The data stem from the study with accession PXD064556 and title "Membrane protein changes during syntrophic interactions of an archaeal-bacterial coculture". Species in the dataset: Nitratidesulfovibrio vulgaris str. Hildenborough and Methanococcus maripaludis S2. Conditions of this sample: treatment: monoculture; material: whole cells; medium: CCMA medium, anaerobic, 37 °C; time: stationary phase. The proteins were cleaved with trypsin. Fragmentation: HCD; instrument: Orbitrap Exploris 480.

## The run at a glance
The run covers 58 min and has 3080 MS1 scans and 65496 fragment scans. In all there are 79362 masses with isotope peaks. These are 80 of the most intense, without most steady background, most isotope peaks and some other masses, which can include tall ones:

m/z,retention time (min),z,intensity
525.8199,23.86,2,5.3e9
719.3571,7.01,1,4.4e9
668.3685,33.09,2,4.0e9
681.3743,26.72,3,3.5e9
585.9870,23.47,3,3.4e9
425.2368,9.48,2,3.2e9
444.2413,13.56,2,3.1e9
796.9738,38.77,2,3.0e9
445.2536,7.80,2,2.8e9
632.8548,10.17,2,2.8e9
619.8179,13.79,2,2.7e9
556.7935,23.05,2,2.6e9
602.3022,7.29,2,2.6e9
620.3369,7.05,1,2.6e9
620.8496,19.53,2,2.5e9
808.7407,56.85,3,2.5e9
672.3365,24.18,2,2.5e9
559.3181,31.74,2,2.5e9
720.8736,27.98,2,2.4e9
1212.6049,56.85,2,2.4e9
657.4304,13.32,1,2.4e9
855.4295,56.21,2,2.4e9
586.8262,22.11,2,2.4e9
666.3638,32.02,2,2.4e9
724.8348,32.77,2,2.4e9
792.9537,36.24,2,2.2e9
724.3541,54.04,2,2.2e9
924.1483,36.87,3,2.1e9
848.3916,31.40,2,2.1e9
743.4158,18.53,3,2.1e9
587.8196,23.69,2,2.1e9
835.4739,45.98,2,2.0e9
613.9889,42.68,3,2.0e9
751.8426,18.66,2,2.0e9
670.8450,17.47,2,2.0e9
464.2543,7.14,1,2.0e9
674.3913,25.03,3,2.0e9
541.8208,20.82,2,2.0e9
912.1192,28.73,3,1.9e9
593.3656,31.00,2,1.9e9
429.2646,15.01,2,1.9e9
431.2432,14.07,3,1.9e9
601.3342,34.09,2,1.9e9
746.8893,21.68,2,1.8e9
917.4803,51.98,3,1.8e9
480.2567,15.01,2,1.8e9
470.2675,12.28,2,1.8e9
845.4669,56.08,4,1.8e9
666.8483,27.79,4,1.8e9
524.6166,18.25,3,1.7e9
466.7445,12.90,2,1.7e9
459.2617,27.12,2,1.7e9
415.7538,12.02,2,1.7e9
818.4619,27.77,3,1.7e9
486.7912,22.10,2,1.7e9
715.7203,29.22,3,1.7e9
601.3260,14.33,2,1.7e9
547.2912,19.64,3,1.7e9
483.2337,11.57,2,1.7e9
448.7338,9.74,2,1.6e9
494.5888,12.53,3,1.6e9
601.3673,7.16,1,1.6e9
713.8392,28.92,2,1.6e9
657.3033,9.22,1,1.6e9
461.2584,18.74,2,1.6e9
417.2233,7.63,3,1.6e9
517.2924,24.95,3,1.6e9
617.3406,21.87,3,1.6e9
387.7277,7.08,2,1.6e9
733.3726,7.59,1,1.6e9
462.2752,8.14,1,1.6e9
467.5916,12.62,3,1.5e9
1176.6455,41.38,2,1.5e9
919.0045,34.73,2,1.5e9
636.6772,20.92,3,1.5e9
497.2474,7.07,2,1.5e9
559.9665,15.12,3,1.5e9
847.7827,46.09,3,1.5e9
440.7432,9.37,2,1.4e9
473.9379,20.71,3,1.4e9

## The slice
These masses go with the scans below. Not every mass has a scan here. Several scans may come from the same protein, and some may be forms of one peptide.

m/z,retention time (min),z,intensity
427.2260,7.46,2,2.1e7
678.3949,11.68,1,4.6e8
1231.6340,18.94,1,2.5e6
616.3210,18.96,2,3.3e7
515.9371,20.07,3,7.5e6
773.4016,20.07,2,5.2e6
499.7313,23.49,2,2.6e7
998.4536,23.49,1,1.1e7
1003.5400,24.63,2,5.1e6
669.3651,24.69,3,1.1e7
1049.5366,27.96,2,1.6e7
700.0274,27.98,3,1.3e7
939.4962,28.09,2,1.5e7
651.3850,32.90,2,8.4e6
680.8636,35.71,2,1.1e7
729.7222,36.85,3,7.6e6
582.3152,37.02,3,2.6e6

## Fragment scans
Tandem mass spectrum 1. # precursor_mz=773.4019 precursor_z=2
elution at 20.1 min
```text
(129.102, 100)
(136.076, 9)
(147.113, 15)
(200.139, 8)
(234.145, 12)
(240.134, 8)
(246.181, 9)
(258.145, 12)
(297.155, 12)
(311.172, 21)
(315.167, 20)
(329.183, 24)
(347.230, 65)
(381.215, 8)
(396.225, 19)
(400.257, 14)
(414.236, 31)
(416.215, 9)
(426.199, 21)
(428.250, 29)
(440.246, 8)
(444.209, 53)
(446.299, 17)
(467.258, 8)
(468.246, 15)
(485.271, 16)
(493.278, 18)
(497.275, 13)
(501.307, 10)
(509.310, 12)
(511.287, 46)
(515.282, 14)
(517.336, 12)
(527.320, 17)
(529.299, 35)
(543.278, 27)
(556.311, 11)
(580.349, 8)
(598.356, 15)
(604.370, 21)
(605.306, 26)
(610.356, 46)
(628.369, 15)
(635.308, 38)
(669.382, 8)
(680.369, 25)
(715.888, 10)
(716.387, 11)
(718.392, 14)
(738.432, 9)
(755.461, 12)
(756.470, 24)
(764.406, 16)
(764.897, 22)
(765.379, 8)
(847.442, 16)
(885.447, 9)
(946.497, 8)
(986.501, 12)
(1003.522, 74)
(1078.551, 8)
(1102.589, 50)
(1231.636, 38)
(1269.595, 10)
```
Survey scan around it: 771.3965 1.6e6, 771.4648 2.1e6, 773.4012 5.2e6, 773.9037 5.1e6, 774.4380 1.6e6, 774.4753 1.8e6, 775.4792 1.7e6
Proposed sequence: DAKEVGVEIHSFSK
ID confidence: 99%
From: LL-diaminopimelate aminotransferase (dapL, Q6LX26)
Peak labels: 147.11 is y1 | 234.15 is y2 | 381.22 is y3 | 468.25 is y4 | 605.31 is y5 | 718.39 is y6 | 847.44 is y7 | 946.50 is y8 | 1003.52 is y9 | 1102.59 is y10 | 1231.64 is y11 | 680.37 is y12²⁺ | 715.89 is y13²⁺ | 315.17 is b3 | 444.21 is b4 | 543.28 is b5 | 1078.55 is b10 | 129.10 is y1-H2O | 986.50 is y9-NH3 | 297.16 is b3-H2O | 426.20 is b4-H2O | 416.22 is a4 | 515.28 is a5 | 311.17 is internal AKE-H2O | 329.18 is internal AKE | 414.24 is internal KEVG | 428.25 is internal AKEV | 716.39 is y13²⁺+i

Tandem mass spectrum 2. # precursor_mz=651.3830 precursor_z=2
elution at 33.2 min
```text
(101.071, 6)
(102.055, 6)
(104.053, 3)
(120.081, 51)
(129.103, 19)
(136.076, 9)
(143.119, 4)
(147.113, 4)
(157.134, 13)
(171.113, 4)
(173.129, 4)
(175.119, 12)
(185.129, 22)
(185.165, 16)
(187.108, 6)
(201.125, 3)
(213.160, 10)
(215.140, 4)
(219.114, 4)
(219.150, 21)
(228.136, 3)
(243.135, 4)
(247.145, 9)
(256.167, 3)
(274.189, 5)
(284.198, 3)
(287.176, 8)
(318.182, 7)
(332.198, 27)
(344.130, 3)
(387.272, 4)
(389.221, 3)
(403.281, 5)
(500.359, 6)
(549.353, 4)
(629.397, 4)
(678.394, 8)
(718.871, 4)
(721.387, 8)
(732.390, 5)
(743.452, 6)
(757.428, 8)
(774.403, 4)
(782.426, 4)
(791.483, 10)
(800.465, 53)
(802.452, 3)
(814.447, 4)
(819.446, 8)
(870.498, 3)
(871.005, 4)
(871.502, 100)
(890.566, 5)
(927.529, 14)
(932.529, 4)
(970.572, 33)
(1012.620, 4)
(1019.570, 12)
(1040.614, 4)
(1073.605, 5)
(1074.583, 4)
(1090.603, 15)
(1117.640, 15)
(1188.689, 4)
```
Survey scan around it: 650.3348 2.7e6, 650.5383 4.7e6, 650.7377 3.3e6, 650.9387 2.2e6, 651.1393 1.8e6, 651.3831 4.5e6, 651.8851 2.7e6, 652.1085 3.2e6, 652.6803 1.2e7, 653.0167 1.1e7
Proposed sequence: LAFVAGNELIVR
ID confidence: 99%
From: LL-diaminopimelate aminotransferase (dapL, Q6LX26)
Peak labels: 175.12 is y1 | 274.19 is y2 | 387.27 is y3 | 500.36 is y4 | 629.40 is y5 | 800.47 is y7 | 871.50 is y8 | 970.57 is y9 | 1117.64 is y10 | 185.13 is b2 | 332.20 is b3 | 157.13 is a2 | 143.12 is internal VA-CO | 171.11 is internal VA | 215.14 is internal EL-CO | 219.11 is internal AF | 219.15 is internal FV-CO | 228.14 is internal VAG | 243.14 is internal EL | 247.15 is internal FV | 318.18 is internal AFV | 389.22 is internal AFVA | 102.06 is immonium E | 120.08 is immonium F
Further peaks fit a co-eluting peptide: VLASIEETLSIK, 2+, precursor 651.88. Ions: 147.11 is y1 | 213.16 is b2 | 284.20 is b3 | 819.45 is y7 | 932.53 is y8 | 1019.57 is y9 | 1090.60 is y10

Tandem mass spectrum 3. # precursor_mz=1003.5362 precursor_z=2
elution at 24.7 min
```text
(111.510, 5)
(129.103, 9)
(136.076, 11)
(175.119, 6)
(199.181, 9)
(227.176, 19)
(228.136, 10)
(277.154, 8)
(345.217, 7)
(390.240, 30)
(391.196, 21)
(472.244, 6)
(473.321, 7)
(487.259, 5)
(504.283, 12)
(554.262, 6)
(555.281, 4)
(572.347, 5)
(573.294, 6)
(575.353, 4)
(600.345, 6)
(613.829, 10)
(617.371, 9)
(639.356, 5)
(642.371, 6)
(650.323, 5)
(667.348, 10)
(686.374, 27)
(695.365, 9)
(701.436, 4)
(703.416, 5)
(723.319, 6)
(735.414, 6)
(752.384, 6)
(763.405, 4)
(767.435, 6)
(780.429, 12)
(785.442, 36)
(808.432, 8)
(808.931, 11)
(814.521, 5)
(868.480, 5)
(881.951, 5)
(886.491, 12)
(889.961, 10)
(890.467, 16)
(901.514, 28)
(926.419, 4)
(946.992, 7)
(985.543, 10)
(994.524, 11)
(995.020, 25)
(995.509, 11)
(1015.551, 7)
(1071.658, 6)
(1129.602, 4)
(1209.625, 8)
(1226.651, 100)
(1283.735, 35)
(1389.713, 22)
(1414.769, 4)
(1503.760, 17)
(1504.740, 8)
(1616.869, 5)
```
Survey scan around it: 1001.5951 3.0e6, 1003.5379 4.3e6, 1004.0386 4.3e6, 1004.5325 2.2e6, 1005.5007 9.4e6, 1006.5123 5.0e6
Proposed sequence: ILYLNYPNNPTGAQATKK
ID confidence: 45%
Runners-up: IIYLNYPNNPTGAQATKK (45%)
From: LL-diaminopimelate aminotransferase (dapL, Q6LX26)
Peak labels (first sequence): 575.35 is y5 | 703.42 is y7 | 901.51 is y9 | 1015.55 is y10 | 1129.60 is y11 | 1226.65 is y12 | 613.83 is y12²⁺ | 1389.71 is y13 | 695.37 is y13²⁺ | 1503.76 is y14 | 752.38 is y14²⁺ | 1616.87 is y15 | 808.93 is y15²⁺ | 890.47 is y16²⁺ | 946.99 is y17²⁺ | 227.18 is b2 | 390.24 is b3 | 617.37 is b5 | 780.43 is b6 | 129.10 is y1-H2O | 686.37 is y7-NH3 | 1209.63 is y12-NH3 | 881.95 is y16-NH3²⁺ | 600.35 is b5-NH3 | 763.41 is b6-NH3 | 199.18 is a2 | 994.52 is precursor-H2O²⁺ | 995.02 is precursor-NH3²⁺ | 228.14 is internal LN | 277.15 is internal LY | 391.20 is internal YLN | 504.28 is internal LYLN | 554.26 is internal YLNY | 136.08 is immonium Y

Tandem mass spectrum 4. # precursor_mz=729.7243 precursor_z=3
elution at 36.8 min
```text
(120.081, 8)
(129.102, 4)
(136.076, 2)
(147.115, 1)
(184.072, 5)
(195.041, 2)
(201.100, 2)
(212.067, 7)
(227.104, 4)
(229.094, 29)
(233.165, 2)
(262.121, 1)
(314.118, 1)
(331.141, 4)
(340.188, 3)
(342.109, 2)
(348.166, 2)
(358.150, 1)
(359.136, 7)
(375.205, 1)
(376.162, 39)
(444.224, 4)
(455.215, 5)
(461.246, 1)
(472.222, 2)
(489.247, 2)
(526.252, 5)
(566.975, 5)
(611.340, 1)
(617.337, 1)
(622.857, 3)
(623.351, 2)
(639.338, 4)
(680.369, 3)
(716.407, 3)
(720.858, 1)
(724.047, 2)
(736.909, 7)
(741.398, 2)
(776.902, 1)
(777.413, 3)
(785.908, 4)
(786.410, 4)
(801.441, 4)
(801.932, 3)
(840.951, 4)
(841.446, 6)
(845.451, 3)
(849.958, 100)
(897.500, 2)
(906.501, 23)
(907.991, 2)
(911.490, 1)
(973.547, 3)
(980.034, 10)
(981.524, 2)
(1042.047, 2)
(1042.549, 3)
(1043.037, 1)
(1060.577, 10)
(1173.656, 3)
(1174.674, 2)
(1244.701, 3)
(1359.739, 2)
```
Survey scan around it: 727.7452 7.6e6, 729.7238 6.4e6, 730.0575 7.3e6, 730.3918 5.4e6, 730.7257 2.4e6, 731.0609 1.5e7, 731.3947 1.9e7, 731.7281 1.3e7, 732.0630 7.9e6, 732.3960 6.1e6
Proposed sequence: NNFLPELDAISKEVRENAK
ID confidence: 99%
From: LL-diaminopimelate aminotransferase (dapL, Q6LX26)
Peak labels: 147.12 is y1 | 617.34 is y5 | 716.41 is y6 | 845.45 is y7 | 973.55 is y8 | 1060.58 is y9 | 1173.66 is y10 | 1244.70 is y11 | 622.86 is y11²⁺ | 1359.74 is y12 | 680.37 is y12²⁺ | 736.91 is y13²⁺ | 849.96 is y15²⁺ | 906.50 is y16²⁺ | 980.03 is y17²⁺ | 229.09 is b2 | 376.16 is b3 | 489.25 is b4 | 785.91 is b14²⁺ | 129.10 is y1-H2O | 840.95 is y15-H2O²⁺ | 841.45 is y15-NH3²⁺ | 897.50 is y16-H2O²⁺ | 212.07 is b2-NH3 | 358.15 is b3-H2O | 359.14 is b3-NH3 | 472.22 is b4-NH3 | 776.90 is b14-H2O²⁺ | 201.10 is a2 | 348.17 is a3 | 724.05 is precursor-NH3³⁺ | 227.10 is internal PE | 262.12 is internal NF | 340.19 is internal LPE | 375.21 is internal NFL | 455.22 is internal PELD | 526.25 is internal PELDA | 639.34 is internal PELDAI | 120.08 is immonium F | 786.41 is b14²⁺+i

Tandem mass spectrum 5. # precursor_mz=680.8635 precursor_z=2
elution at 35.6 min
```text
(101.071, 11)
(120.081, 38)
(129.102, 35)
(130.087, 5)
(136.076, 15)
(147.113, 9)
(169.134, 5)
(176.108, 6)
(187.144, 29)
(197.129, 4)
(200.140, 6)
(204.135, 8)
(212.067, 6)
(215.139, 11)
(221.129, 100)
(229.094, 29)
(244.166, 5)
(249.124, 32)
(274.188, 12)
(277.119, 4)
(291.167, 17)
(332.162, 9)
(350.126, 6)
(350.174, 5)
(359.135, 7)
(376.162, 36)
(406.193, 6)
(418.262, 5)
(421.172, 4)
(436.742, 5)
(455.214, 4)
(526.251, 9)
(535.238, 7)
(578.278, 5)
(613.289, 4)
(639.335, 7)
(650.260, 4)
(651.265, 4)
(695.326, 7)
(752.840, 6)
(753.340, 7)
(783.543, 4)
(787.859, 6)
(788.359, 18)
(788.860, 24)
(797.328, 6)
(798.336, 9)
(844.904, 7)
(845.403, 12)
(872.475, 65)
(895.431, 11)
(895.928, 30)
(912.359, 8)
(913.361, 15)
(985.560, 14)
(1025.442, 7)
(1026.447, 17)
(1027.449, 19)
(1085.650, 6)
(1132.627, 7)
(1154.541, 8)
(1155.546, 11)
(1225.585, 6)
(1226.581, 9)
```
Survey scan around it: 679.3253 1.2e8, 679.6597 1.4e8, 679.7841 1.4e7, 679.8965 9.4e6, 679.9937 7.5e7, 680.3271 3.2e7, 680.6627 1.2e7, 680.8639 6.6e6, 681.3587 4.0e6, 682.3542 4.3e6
Relative to scan 4, the neutral mass is about 826.44 Da lighter. Recurring here: that scan's b2, b3 and y1. Shifted by that mass, divided by the ion's charge: scan 4's y15²⁺ to 436.74 (y8²⁺ here).
Proposed sequence: NNFLPELDAISK
ID confidence: 90%
From: LL-diaminopimelate aminotransferase (dapL, Q6LX26)
Peak labels: 147.11 is y1 | 872.48 is y8 | 436.74 is y8²⁺ | 985.56 is y9 | 1132.63 is y10 | 229.09 is b2 | 376.16 is b3 | 129.10 is y1-H2O | 130.09 is y1-NH3 | 212.07 is b2-NH3 | 359.14 is b3-NH3 | 455.21 is internal PELD | 526.25 is internal PELDA | 639.34 is internal PELDAI | 120.08 is immonium F
Further peaks fit a co-eluting peptide: TFTIADYAKLDFDEDSGK, 3+, precursor 679.32. Ions: 204.14 is y2 | 249.12 is b2 | 291.17 is y3 | 350.17 is b3 | 406.19 is y4 | 535.24 is y5 | 650.26 is y6 | 797.33 is y7 | 912.36 is y8 | 1025.44 is y9

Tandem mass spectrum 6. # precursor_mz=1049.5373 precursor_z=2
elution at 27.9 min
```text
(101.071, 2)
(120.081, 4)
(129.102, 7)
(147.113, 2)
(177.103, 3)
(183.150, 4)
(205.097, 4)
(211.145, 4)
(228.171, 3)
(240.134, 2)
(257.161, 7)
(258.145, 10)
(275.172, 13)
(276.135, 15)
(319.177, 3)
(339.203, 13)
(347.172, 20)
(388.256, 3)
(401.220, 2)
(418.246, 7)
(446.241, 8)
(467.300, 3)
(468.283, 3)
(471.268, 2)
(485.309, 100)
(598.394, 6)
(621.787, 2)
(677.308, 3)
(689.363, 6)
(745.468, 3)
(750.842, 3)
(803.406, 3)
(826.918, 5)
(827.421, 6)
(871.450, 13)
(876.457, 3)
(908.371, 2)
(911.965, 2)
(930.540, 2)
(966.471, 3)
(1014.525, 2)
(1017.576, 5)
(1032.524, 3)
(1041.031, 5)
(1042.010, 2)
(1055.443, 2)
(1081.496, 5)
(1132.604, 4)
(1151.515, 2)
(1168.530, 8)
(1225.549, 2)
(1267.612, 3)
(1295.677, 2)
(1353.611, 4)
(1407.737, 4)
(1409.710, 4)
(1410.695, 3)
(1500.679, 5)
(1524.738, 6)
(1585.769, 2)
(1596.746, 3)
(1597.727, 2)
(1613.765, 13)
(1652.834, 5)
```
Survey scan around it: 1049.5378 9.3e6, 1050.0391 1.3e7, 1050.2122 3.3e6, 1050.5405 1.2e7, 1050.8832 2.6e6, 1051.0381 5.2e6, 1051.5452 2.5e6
Proposed sequence: GFAAVKDNYDSGQFIPIQK
ID confidence: 99%
From: LL-diaminopimelate aminotransferase (dapL, Q6LX26)
Peak labels: 147.11 is y1 | 275.17 is y2 | 388.26 is y3 | 485.31 is y4 | 598.39 is y5 | 745.47 is y6 | 930.54 is y8 | 1017.58 is y9 | 1132.60 is y10 | 1295.68 is y11 | 1409.71 is y12 | 1524.74 is y13 | 1652.83 is y14 | 826.92 is y14²⁺ | 876.46 is y15²⁺ | 911.97 is y16²⁺ | 205.10 is b2 | 276.14 is b3 | 347.17 is b4 | 446.24 is b5 | 689.36 is b7 | 803.41 is b8 | 966.47 is b9 | 1081.50 is b10 | 1168.53 is b11 | 1225.55 is b12 | 1353.61 is b13 | 677.31 is b13²⁺ | 1500.68 is b14 | 750.84 is b14²⁺ | 1613.77 is b15 | 129.10 is y1-H2O | 257.16 is y2-H2O | 258.15 is y2-NH3 | 467.30 is y4-H2O | 468.28 is y4-NH3 | 1596.75 is b15-NH3 | 177.10 is a2 | 319.18 is a4 | 418.25 is a5 | 1585.77 is a15 | 1041.03 is precursor-NH3²⁺ | 183.15 is internal IP-CO | 211.15 is internal IP | 228.17 is internal VK | 339.20 is internal PIQ | 101.07 is immonium Q | 120.08 is immonium F | 827.42 is y14²⁺+i

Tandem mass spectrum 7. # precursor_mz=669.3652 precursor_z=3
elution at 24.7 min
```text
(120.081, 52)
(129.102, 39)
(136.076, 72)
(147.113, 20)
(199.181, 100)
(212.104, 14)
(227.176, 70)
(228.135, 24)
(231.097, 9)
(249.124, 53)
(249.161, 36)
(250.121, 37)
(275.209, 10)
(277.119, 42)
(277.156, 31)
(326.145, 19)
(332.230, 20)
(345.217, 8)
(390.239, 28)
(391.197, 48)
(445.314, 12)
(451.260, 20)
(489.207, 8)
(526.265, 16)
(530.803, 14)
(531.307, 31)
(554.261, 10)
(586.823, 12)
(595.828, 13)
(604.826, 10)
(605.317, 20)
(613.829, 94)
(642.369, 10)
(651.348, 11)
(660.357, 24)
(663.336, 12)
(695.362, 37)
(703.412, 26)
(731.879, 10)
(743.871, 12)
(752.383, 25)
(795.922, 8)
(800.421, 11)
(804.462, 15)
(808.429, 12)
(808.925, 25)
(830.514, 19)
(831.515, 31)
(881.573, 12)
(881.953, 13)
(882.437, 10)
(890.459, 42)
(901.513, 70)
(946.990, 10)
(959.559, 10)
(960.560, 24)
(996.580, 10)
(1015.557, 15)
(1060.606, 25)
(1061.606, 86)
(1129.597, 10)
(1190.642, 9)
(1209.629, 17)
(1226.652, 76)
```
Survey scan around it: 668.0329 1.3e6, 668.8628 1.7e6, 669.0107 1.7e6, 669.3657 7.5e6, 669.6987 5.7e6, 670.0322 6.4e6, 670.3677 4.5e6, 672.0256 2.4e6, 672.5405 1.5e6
Proposed sequence: ILYLNYPNNPTGAQATKK
ID confidence: 50%
Runners-up: IIYLNYPNNPTGAQATKK (50%)
From: LL-diaminopimelate aminotransferase (dapL, Q6LX26)
Peak labels (first sequence): 147.11 is y1 | 275.21 is y2 | 703.41 is y7 | 804.46 is y8 | 901.51 is y9 | 451.26 is y9²⁺ | 1015.56 is y10 | 1129.60 is y11 | 1226.65 is y12 | 613.83 is y12²⁺ | 695.36 is y13²⁺ | 752.38 is y14²⁺ | 808.93 is y15²⁺ | 890.46 is y16²⁺ | 227.18 is b2 | 390.24 is b3 | 129.10 is y1-H2O | 1209.63 is y12-NH3 | 604.83 is y12-H2O²⁺ | 605.32 is y12-NH3²⁺ | 743.87 is y14-NH3²⁺ | 199.18 is a2 | 212.10 is internal PN | 228.14 is internal LN | 249.16 is internal LY-CO | 277.16 is internal LY | 326.15 is internal PNN | 391.20 is internal YLN | 489.21 is internal NYPN | 526.27 is internal PTGAQA | 554.26 is internal YLNY | 136.08 is immonium Y

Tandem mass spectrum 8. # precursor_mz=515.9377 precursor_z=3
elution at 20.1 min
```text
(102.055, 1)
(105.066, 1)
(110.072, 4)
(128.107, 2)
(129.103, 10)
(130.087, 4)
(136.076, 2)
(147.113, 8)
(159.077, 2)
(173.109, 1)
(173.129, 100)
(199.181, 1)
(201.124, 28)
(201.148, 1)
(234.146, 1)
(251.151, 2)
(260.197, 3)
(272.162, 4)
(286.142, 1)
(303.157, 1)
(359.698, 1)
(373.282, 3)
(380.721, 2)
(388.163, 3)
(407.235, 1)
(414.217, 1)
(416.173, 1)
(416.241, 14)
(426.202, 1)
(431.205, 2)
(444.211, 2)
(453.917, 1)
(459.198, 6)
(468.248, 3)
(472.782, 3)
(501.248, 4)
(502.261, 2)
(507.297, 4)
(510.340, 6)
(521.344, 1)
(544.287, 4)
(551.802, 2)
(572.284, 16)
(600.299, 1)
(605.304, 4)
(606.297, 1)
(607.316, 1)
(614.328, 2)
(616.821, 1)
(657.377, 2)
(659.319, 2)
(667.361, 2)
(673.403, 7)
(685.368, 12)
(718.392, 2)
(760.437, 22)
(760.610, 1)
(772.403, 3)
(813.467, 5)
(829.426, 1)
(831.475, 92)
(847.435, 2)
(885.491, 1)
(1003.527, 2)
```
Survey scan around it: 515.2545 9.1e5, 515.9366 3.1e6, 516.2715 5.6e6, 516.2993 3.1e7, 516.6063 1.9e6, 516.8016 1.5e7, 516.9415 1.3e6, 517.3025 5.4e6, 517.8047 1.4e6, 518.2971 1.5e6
Same neutral mass as scan 1, in a different charge state and at about the same time. The peaks in common include that scan's b4, y1, y2, y4, y5, y6, y7 and y9.
Proposed sequence: DAKEVGVEIHSFSK
ID confidence: 90%
From: LL-diaminopimelate aminotransferase (dapL, Q6LX26)
Peak labels: 147.11 is y1 | 234.15 is y2 | 468.25 is y4 | 605.30 is y5 | 303.16 is y5²⁺ | 718.39 is y6 | 359.70 is y6²⁺ | 847.44 is y7 | 1003.53 is y9 | 502.26 is y9²⁺ | 551.80 is y10²⁺ | 453.92 is y12³⁺ | 444.21 is b4 | 600.30 is b6 | 129.10 is y1-H2O | 130.09 is y1-NH3 | 829.43 is y7-H2O | 607.32 is y11-H2O²⁺ | 426.20 is b4-H2O | 159.08 is a2 | 102.06 is immonium E | 110.07 is immonium H

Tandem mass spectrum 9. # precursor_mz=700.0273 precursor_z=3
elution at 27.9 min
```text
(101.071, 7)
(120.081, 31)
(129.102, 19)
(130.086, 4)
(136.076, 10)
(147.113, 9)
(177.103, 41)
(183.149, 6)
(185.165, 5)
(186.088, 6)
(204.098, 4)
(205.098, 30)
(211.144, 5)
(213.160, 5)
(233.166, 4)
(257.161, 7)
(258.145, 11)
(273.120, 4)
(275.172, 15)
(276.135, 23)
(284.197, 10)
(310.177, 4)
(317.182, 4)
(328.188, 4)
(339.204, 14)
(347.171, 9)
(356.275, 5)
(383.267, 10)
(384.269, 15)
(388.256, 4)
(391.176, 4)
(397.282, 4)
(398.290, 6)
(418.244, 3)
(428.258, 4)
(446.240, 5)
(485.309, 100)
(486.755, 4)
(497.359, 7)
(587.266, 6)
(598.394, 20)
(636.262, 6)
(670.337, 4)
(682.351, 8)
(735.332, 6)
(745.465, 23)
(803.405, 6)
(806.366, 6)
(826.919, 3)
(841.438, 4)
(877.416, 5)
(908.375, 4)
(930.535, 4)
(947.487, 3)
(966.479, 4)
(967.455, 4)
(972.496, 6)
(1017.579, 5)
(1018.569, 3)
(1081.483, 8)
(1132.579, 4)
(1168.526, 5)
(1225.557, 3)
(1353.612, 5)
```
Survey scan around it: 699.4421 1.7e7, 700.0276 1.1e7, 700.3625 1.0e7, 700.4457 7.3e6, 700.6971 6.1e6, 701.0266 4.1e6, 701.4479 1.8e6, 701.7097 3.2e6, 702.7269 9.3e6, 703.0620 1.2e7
Same neutral mass as scan 6, at another charge and at about the same time. Recurring here: that scan's y2, y3, y4, y5, y6, y8, y9 and y14²⁺.
Proposed sequence: GFAAVKDNYDSGQFIPIQK
ID confidence: 99%
From: LL-diaminopimelate aminotransferase (dapL, Q6LX26)
Peak labels: 147.11 is y1 | 275.17 is y2 | 388.26 is y3 | 485.31 is y4 | 598.39 is y5 | 745.47 is y6 | 930.54 is y8 | 1017.58 is y9 | 826.92 is y14²⁺ | 947.49 is y17²⁺ | 205.10 is b2 | 276.14 is b3 | 347.17 is b4 | 446.24 is b5 | 803.41 is b8 | 966.48 is b9 | 1168.53 is b11 | 1225.56 is b12 | 1353.61 is b13 | 129.10 is y1-H2O | 130.09 is y1-NH3 | 257.16 is y2-H2O | 258.15 is y2-NH3 | 177.10 is a2 | 418.24 is a5 | 183.15 is internal IP-CO | 186.09 is internal GQ | 211.14 is internal IP | 273.12 is internal SGQ | 339.20 is internal PIQ | 101.07 is immonium Q | 120.08 is immonium F | 136.08 is immonium Y

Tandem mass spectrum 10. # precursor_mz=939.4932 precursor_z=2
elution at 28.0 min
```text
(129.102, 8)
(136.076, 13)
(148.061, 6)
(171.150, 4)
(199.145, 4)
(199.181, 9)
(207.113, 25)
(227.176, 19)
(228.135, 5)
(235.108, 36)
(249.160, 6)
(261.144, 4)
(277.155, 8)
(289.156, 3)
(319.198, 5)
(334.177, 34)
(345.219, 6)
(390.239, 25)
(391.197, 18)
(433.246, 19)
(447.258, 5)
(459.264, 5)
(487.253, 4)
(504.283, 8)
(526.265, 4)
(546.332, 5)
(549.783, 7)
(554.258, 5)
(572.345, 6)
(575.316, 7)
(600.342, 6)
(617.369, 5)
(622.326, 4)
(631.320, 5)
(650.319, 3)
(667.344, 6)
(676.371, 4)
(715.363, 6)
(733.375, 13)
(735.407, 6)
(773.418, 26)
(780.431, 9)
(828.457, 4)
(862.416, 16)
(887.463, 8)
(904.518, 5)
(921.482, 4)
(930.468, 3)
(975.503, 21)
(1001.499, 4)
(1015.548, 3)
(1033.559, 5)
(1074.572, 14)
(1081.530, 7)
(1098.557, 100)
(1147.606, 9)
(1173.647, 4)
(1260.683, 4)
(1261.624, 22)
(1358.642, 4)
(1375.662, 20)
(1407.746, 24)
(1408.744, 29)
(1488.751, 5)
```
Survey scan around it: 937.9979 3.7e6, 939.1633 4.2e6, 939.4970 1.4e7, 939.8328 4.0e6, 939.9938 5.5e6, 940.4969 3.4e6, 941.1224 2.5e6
Proposed sequence: ILYLNYPNNPTGAQATK
ID confidence: 50%
Runners-up: IIYLNYPNNPTGAQATK (50%)
From: LL-diaminopimelate aminotransferase (dapL, Q6LX26)
Peak labels (first sequence): 319.20 is y3 | 447.26 is y4 | 575.32 is y6 | 676.37 is y7 | 773.42 is y8 | 887.46 is y9 | 1001.50 is y10 | 1098.56 is y11 | 549.78 is y11²⁺ | 1261.62 is y12 | 631.32 is y12²⁺ | 1375.66 is y13 | 1488.75 is y14 | 227.18 is b2 | 390.24 is b3 | 617.37 is b5 | 780.43 is b6 | 129.10 is y1-H2O | 1081.53 is y11-NH3 | 1358.64 is y13-NH3 | 600.34 is b5-NH3 | 199.18 is a2 | 228.14 is internal LN | 249.16 is internal LY-CO | 277.16 is internal LY | 391.20 is internal YLN | 504.28 is internal LYLN | 526.27 is internal PTGAQA | 136.08 is immonium Y

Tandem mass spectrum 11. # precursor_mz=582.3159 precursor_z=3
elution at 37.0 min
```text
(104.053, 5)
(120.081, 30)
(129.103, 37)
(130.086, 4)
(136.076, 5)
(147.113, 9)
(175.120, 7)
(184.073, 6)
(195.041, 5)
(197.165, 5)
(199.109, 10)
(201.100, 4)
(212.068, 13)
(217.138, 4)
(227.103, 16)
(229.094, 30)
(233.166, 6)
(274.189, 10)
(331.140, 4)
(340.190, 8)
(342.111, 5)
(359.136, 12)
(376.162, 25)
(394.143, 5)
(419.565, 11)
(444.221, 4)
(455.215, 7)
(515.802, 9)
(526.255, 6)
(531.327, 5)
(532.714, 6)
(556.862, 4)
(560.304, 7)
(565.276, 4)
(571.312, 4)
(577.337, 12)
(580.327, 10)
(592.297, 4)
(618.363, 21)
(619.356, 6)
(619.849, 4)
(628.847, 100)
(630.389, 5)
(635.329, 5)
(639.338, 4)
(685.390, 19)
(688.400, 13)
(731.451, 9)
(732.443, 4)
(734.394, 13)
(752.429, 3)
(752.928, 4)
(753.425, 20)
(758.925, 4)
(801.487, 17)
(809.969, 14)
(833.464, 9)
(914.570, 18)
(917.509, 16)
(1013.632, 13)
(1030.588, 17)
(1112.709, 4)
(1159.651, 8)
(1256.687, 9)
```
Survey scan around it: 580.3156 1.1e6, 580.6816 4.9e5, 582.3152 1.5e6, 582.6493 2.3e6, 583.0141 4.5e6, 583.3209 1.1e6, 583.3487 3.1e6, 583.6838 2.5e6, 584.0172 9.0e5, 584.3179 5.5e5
Compared with scan 5, this peptide measures about 384.21 Da heavier. Shared peaks include scan 5's b2 and b3. Shifted by that mass, divided by the ion's charge: scan 5's y1 to 531.33 (y4 here), y8 to 1256.69 (y11 here), y8²⁺ to 628.85 (y11²⁺ here).
Proposed sequence: NNFLPELDAISKEVR
ID confidence: 99%
From: LL-diaminopimelate aminotransferase (dapL, Q6LX26)
Peak labels: 175.12 is y1 | 274.19 is y2 | 531.33 is y4 | 618.36 is y5 | 731.45 is y6 | 917.51 is y8 | 1030.59 is y9 | 515.80 is y9²⁺ | 1159.65 is y10 | 580.33 is y10²⁺ | 1256.69 is y11 | 628.85 is y11²⁺ | 685.39 is y12²⁺ | 758.93 is y13²⁺ | 229.09 is b2 | 376.16 is b3 | 571.31 is y10-H2O²⁺ | 619.85 is y11-H2O²⁺ | 212.07 is b2-NH3 | 359.14 is b3-NH3 | 201.10 is a2 | 199.11 is internal PE-CO | 227.10 is internal PE | 340.19 is internal LPE | 455.22 is internal PELD | 526.26 is internal PELDA | 639.34 is internal PELDAI | 120.08 is immonium F
Further peaks fit a co-eluting peptide: KIMDFVVLLKNEGIK, 3+, precursor 583.01. Ions: 147.11 is y1 | 560.30 is y5 | 635.33 is b5 | 688.40 is y6 | 734.39 is b6 | 801.49 is y7 | 833.46 is b7 | 914.57 is y8 | 1112.71 is y10

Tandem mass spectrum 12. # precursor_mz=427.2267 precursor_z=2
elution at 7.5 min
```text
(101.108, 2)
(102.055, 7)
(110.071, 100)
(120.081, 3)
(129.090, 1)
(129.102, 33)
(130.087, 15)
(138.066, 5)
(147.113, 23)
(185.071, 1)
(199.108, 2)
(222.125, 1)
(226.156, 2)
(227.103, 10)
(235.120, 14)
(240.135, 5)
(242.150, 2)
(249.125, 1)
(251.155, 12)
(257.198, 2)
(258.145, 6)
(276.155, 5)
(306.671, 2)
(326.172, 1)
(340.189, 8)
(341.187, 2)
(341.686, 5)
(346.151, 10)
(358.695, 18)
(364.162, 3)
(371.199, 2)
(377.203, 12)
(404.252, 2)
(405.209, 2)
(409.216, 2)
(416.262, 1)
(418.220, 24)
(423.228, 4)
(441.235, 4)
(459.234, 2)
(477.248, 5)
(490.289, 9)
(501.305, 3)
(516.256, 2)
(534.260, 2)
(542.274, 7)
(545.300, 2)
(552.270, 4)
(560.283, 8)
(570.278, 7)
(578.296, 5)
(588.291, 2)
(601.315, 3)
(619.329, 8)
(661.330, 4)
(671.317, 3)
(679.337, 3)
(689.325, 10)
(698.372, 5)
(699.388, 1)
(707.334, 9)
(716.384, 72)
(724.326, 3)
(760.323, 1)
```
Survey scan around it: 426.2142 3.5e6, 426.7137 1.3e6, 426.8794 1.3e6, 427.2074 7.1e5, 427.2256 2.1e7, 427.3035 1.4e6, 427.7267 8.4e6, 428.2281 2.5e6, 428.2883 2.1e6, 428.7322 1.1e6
Proposed sequence: HPEITEK
ID confidence: 99%
From: LL-diaminopimelate aminotransferase (dapL, Q6LX26)
Peak labels: 147.11 is y1 | 276.16 is y2 | 377.20 is y3 | 490.29 is y4 | 619.33 is y5 | 716.38 is y6 | 358.70 is y6²⁺ | 235.12 is b2 | 364.16 is b3 | 477.25 is b4 | 578.30 is b5 | 707.33 is b6 | 129.10 is y1-H2O | 130.09 is y1-NH3 | 258.15 is y2-H2O | 601.32 is y5-H2O | 698.37 is y6-H2O | 346.15 is b3-H2O | 459.23 is b4-H2O | 560.28 is b5-H2O | 689.33 is b6-H2O | 418.22 is precursor-H2O²⁺ | 199.11 is internal PE-CO | 227.10 is internal PE | 340.19 is internal PEI | 441.24 is internal PEIT | 570.28 is internal PEITE | 101.11 is immonium K | 102.06 is immonium E | 110.07 is immonium H

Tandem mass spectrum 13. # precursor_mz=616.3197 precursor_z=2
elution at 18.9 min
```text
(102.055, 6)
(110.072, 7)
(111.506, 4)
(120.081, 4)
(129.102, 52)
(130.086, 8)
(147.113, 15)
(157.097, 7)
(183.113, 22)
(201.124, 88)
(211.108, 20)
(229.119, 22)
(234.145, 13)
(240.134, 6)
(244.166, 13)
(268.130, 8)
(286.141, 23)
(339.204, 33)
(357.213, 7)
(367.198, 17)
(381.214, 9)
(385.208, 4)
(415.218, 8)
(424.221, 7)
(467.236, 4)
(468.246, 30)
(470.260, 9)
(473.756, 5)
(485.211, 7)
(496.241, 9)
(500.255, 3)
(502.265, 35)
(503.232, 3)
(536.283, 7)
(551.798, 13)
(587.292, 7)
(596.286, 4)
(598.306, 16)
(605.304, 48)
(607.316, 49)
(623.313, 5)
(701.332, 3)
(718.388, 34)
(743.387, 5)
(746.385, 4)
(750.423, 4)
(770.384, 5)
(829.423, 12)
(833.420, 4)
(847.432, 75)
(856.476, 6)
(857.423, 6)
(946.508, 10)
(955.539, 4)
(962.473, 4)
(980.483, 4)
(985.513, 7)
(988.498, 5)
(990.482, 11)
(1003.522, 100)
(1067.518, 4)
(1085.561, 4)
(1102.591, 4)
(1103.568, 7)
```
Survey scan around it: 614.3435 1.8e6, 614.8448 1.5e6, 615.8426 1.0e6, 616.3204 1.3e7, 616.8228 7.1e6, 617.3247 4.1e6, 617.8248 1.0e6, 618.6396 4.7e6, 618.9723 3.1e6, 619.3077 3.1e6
Compared with scan 1, the neutral mass is about 314.16 Da lighter. Recurring here: scan 1's y3, y4, y5, y6, y7, y8, y9 and y10. Shifted by that mass: that scan's b5 to 229.12 (b2 here).
Proposed sequence: EVGVEIHSFSK
ID confidence: 99%
From: LL-diaminopimelate aminotransferase (dapL, Q6LX26)
Peak labels: 147.11 is y1 | 234.15 is y2 | 381.21 is y3 | 468.25 is y4 | 605.30 is y5 | 718.39 is y6 | 847.43 is y7 | 424.22 is y7²⁺ | 946.51 is y8 | 473.76 is y8²⁺ | 1003.52 is y9 | 502.27 is y9²⁺ | 1102.59 is y10 | 551.80 is y10²⁺ | 229.12 is b2 | 286.14 is b3 | 385.21 is b4 | 129.10 is y1-H2O | 130.09 is y1-NH3 | 587.29 is y5-H2O | 829.42 is y7-H2O | 415.22 is y7-H2O²⁺ | 985.51 is y9-H2O | 1085.56 is y10-NH3 | 211.11 is b2-H2O | 268.13 is b3-H2O | 367.20 is b4-H2O | 496.24 is b5-H2O | 746.39 is b7-H2O | 833.42 is b8-H2O | 980.48 is b9-H2O | 1067.52 is b10-H2O | 102.06 is a1 | 201.12 is a2 | 357.21 is a4 | 607.32 is precursor-H2O²⁺ | 157.10 is internal VG | 110.07 is immonium H | 120.08 is immonium F

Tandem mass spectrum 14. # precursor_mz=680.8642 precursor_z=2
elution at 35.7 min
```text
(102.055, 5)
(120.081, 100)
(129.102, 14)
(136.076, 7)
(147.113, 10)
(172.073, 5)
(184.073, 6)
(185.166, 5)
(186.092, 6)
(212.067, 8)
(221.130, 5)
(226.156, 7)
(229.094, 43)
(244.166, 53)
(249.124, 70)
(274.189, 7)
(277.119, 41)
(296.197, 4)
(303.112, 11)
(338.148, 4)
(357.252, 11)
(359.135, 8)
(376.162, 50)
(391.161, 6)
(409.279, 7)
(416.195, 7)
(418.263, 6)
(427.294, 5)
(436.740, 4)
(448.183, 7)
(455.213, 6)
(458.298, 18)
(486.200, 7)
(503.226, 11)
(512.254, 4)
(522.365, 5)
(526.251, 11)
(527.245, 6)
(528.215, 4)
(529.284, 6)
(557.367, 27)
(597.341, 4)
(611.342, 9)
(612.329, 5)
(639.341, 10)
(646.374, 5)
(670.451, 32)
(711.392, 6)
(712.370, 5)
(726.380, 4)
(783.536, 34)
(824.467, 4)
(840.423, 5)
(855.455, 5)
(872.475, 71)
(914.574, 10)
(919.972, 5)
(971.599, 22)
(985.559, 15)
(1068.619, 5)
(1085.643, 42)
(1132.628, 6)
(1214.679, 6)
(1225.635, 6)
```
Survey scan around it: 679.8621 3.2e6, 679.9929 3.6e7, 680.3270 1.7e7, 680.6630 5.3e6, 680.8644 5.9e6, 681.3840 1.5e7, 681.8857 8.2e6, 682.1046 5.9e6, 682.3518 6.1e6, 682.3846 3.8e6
Same precursor as scan 5 and at about the same time. The peaks in common include that scan's b2, b3, y1, y8, y8²⁺, y9 and y10.
Proposed sequence: NNFLPELDAISK
ID confidence: 99%
From: LL-diaminopimelate aminotransferase (dapL, Q6LX26)
Peak labels: 147.11 is y1 | 418.26 is y4 | 646.37 is y6 | 872.48 is y8 | 436.74 is y8²⁺ | 985.56 is y9 | 1132.63 is y10 | 229.09 is b2 | 376.16 is b3 | 129.10 is y1-H2O | 855.46 is y8-NH3 | 212.07 is b2-NH3 | 359.14 is b3-NH3 | 455.21 is internal PELD | 526.25 is internal PELDA | 102.06 is immonium E | 120.08 is immonium F
Further peaks fit a co-eluting peptide: FENGMLIVTLPK, 2+, precursor 681.38. Ions: 244.17 is y2 | 277.12 is b2 | 357.25 is y3 | 391.16 is b3 | 448.18 is b4 | 458.30 is y4 | 557.37 is y5 | 670.45 is y6 | 783.54 is y7 | 914.57 is y8 | 971.60 is y9 | 1085.64 is y10 | 1214.68 is y11

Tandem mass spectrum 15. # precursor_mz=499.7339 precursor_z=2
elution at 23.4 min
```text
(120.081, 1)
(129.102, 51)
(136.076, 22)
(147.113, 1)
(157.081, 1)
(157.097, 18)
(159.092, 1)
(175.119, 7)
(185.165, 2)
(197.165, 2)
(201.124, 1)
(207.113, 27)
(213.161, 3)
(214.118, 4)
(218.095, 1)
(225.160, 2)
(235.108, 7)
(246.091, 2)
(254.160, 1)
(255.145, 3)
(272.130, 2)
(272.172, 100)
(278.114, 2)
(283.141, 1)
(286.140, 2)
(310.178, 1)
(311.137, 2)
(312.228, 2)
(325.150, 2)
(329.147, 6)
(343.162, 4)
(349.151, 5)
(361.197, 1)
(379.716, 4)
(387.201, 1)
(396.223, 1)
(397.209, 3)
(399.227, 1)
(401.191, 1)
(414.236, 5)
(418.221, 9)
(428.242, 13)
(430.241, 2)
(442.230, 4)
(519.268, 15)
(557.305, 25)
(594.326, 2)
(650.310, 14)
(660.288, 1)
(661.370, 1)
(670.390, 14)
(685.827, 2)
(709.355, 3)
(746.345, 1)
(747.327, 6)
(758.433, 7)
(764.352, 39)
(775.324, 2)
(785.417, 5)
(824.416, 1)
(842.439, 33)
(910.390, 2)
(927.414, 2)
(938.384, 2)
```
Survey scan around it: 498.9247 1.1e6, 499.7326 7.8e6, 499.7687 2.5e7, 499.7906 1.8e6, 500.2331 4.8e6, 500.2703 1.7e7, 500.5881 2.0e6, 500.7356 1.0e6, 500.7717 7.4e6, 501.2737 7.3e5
Proposed sequence: AYNMTGWR
ID confidence: 99%
From: LL-diaminopimelate aminotransferase (dapL, Q6LX26)
Peak labels: 175.12 is y1 | 361.20 is y2 | 418.22 is y3 | 519.27 is y4 | 650.31 is y5 | 764.35 is y6 | 927.41 is y7 | 235.11 is b2 | 349.15 is b3 | 401.19 is y3-NH3 | 746.35 is y6-H2O | 747.33 is y6-NH3 | 910.39 is y7-NH3 | 207.11 is a2 | 136.08 is immonium Y | 159.09 is immonium W
Further peaks fit a co-eluting peptide: GVGDLGLDPR, 2+, precursor 499.77. Ions: 157.10 is b2 | 214.12 is b3 | 272.17 is y2 | 329.15 is b4 | 387.20 is y3 | 442.23 is b5 | 557.31 is y5 | 670.39 is y6 | 785.42 is y7 | 824.42 is b9 | 842.44 is y8

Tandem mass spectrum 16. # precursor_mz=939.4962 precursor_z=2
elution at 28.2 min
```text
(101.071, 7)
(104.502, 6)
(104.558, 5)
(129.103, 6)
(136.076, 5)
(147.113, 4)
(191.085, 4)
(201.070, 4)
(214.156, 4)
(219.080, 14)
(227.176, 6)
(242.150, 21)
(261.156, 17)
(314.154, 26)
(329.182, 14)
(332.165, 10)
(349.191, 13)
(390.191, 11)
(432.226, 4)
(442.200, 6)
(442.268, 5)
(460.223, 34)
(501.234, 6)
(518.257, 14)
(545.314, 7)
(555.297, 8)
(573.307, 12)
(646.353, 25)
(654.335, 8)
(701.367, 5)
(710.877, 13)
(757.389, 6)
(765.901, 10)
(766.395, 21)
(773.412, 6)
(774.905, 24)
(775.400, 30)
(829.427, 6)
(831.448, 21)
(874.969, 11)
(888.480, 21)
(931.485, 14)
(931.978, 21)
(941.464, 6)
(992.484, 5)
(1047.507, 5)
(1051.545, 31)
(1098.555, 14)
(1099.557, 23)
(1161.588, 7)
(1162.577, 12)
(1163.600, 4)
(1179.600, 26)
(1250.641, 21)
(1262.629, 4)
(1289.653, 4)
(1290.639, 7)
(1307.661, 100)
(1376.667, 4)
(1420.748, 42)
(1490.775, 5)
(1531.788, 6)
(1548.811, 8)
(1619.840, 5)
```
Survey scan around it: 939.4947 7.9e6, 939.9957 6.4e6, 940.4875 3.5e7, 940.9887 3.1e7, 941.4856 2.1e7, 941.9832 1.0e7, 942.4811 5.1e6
Proposed sequence: ILYLNYPNNPTGAQATK
ID confidence: 45%
Runners-up: IIYLNYPNNPTGAQATK (45%)
From: LL-diaminopimelate aminotransferase (dapL, Q6LX26)
Peak labels (first sequence): 147.11 is y1 | 773.41 is y8 | 1098.56 is y11 | 227.18 is b2 | 129.10 is y1-H2O | 101.07 is immonium Q | 136.08 is immonium Y

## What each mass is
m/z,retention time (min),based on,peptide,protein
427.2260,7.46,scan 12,HPEITEK,dapL
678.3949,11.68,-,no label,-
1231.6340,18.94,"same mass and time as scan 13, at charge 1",EVGVEIHSFSK,dapL
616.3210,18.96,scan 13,EVGVEIHSFSK,dapL
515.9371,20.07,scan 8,DAKEVGVEIHSFSK,dapL
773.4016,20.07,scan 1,DAKEVGVEIHSFSK,dapL
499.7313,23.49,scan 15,AYNMTGWR,dapL
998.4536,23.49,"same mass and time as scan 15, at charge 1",AYNMTGWR,dapL
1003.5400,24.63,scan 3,ILYLNYPNNPTGAQATKK (I or L uncertain),dapL
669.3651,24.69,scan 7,ILYLNYPNNPTGAQATKK (I or L uncertain),dapL
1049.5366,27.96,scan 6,GFAAVKDNYDSGQFIPIQK,dapL
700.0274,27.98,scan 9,GFAAVKDNYDSGQFIPIQK,dapL
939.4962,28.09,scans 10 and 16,ILYLNYPNNPTGAQATK (I or L uncertain),dapL
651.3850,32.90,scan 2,LAFVAGNELIVR,dapL
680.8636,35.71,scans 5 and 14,NNFLPELDAISK,dapL
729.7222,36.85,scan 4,NNFLPELDAISKEVRENAK,dapL
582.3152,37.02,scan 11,NNFLPELDAISKEVR,dapL

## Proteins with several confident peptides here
- Scans 1, 2, 3, 4, 5, 6, 7, 8, 9, 10, 11, 12, 13, 14, 15 and 16: 11 peptides of LL-diaminopimelate aminotransferase (dapL, Q6LX26). These scans cover residues 163-199, 238-290 and 298-304 of its 416 residues.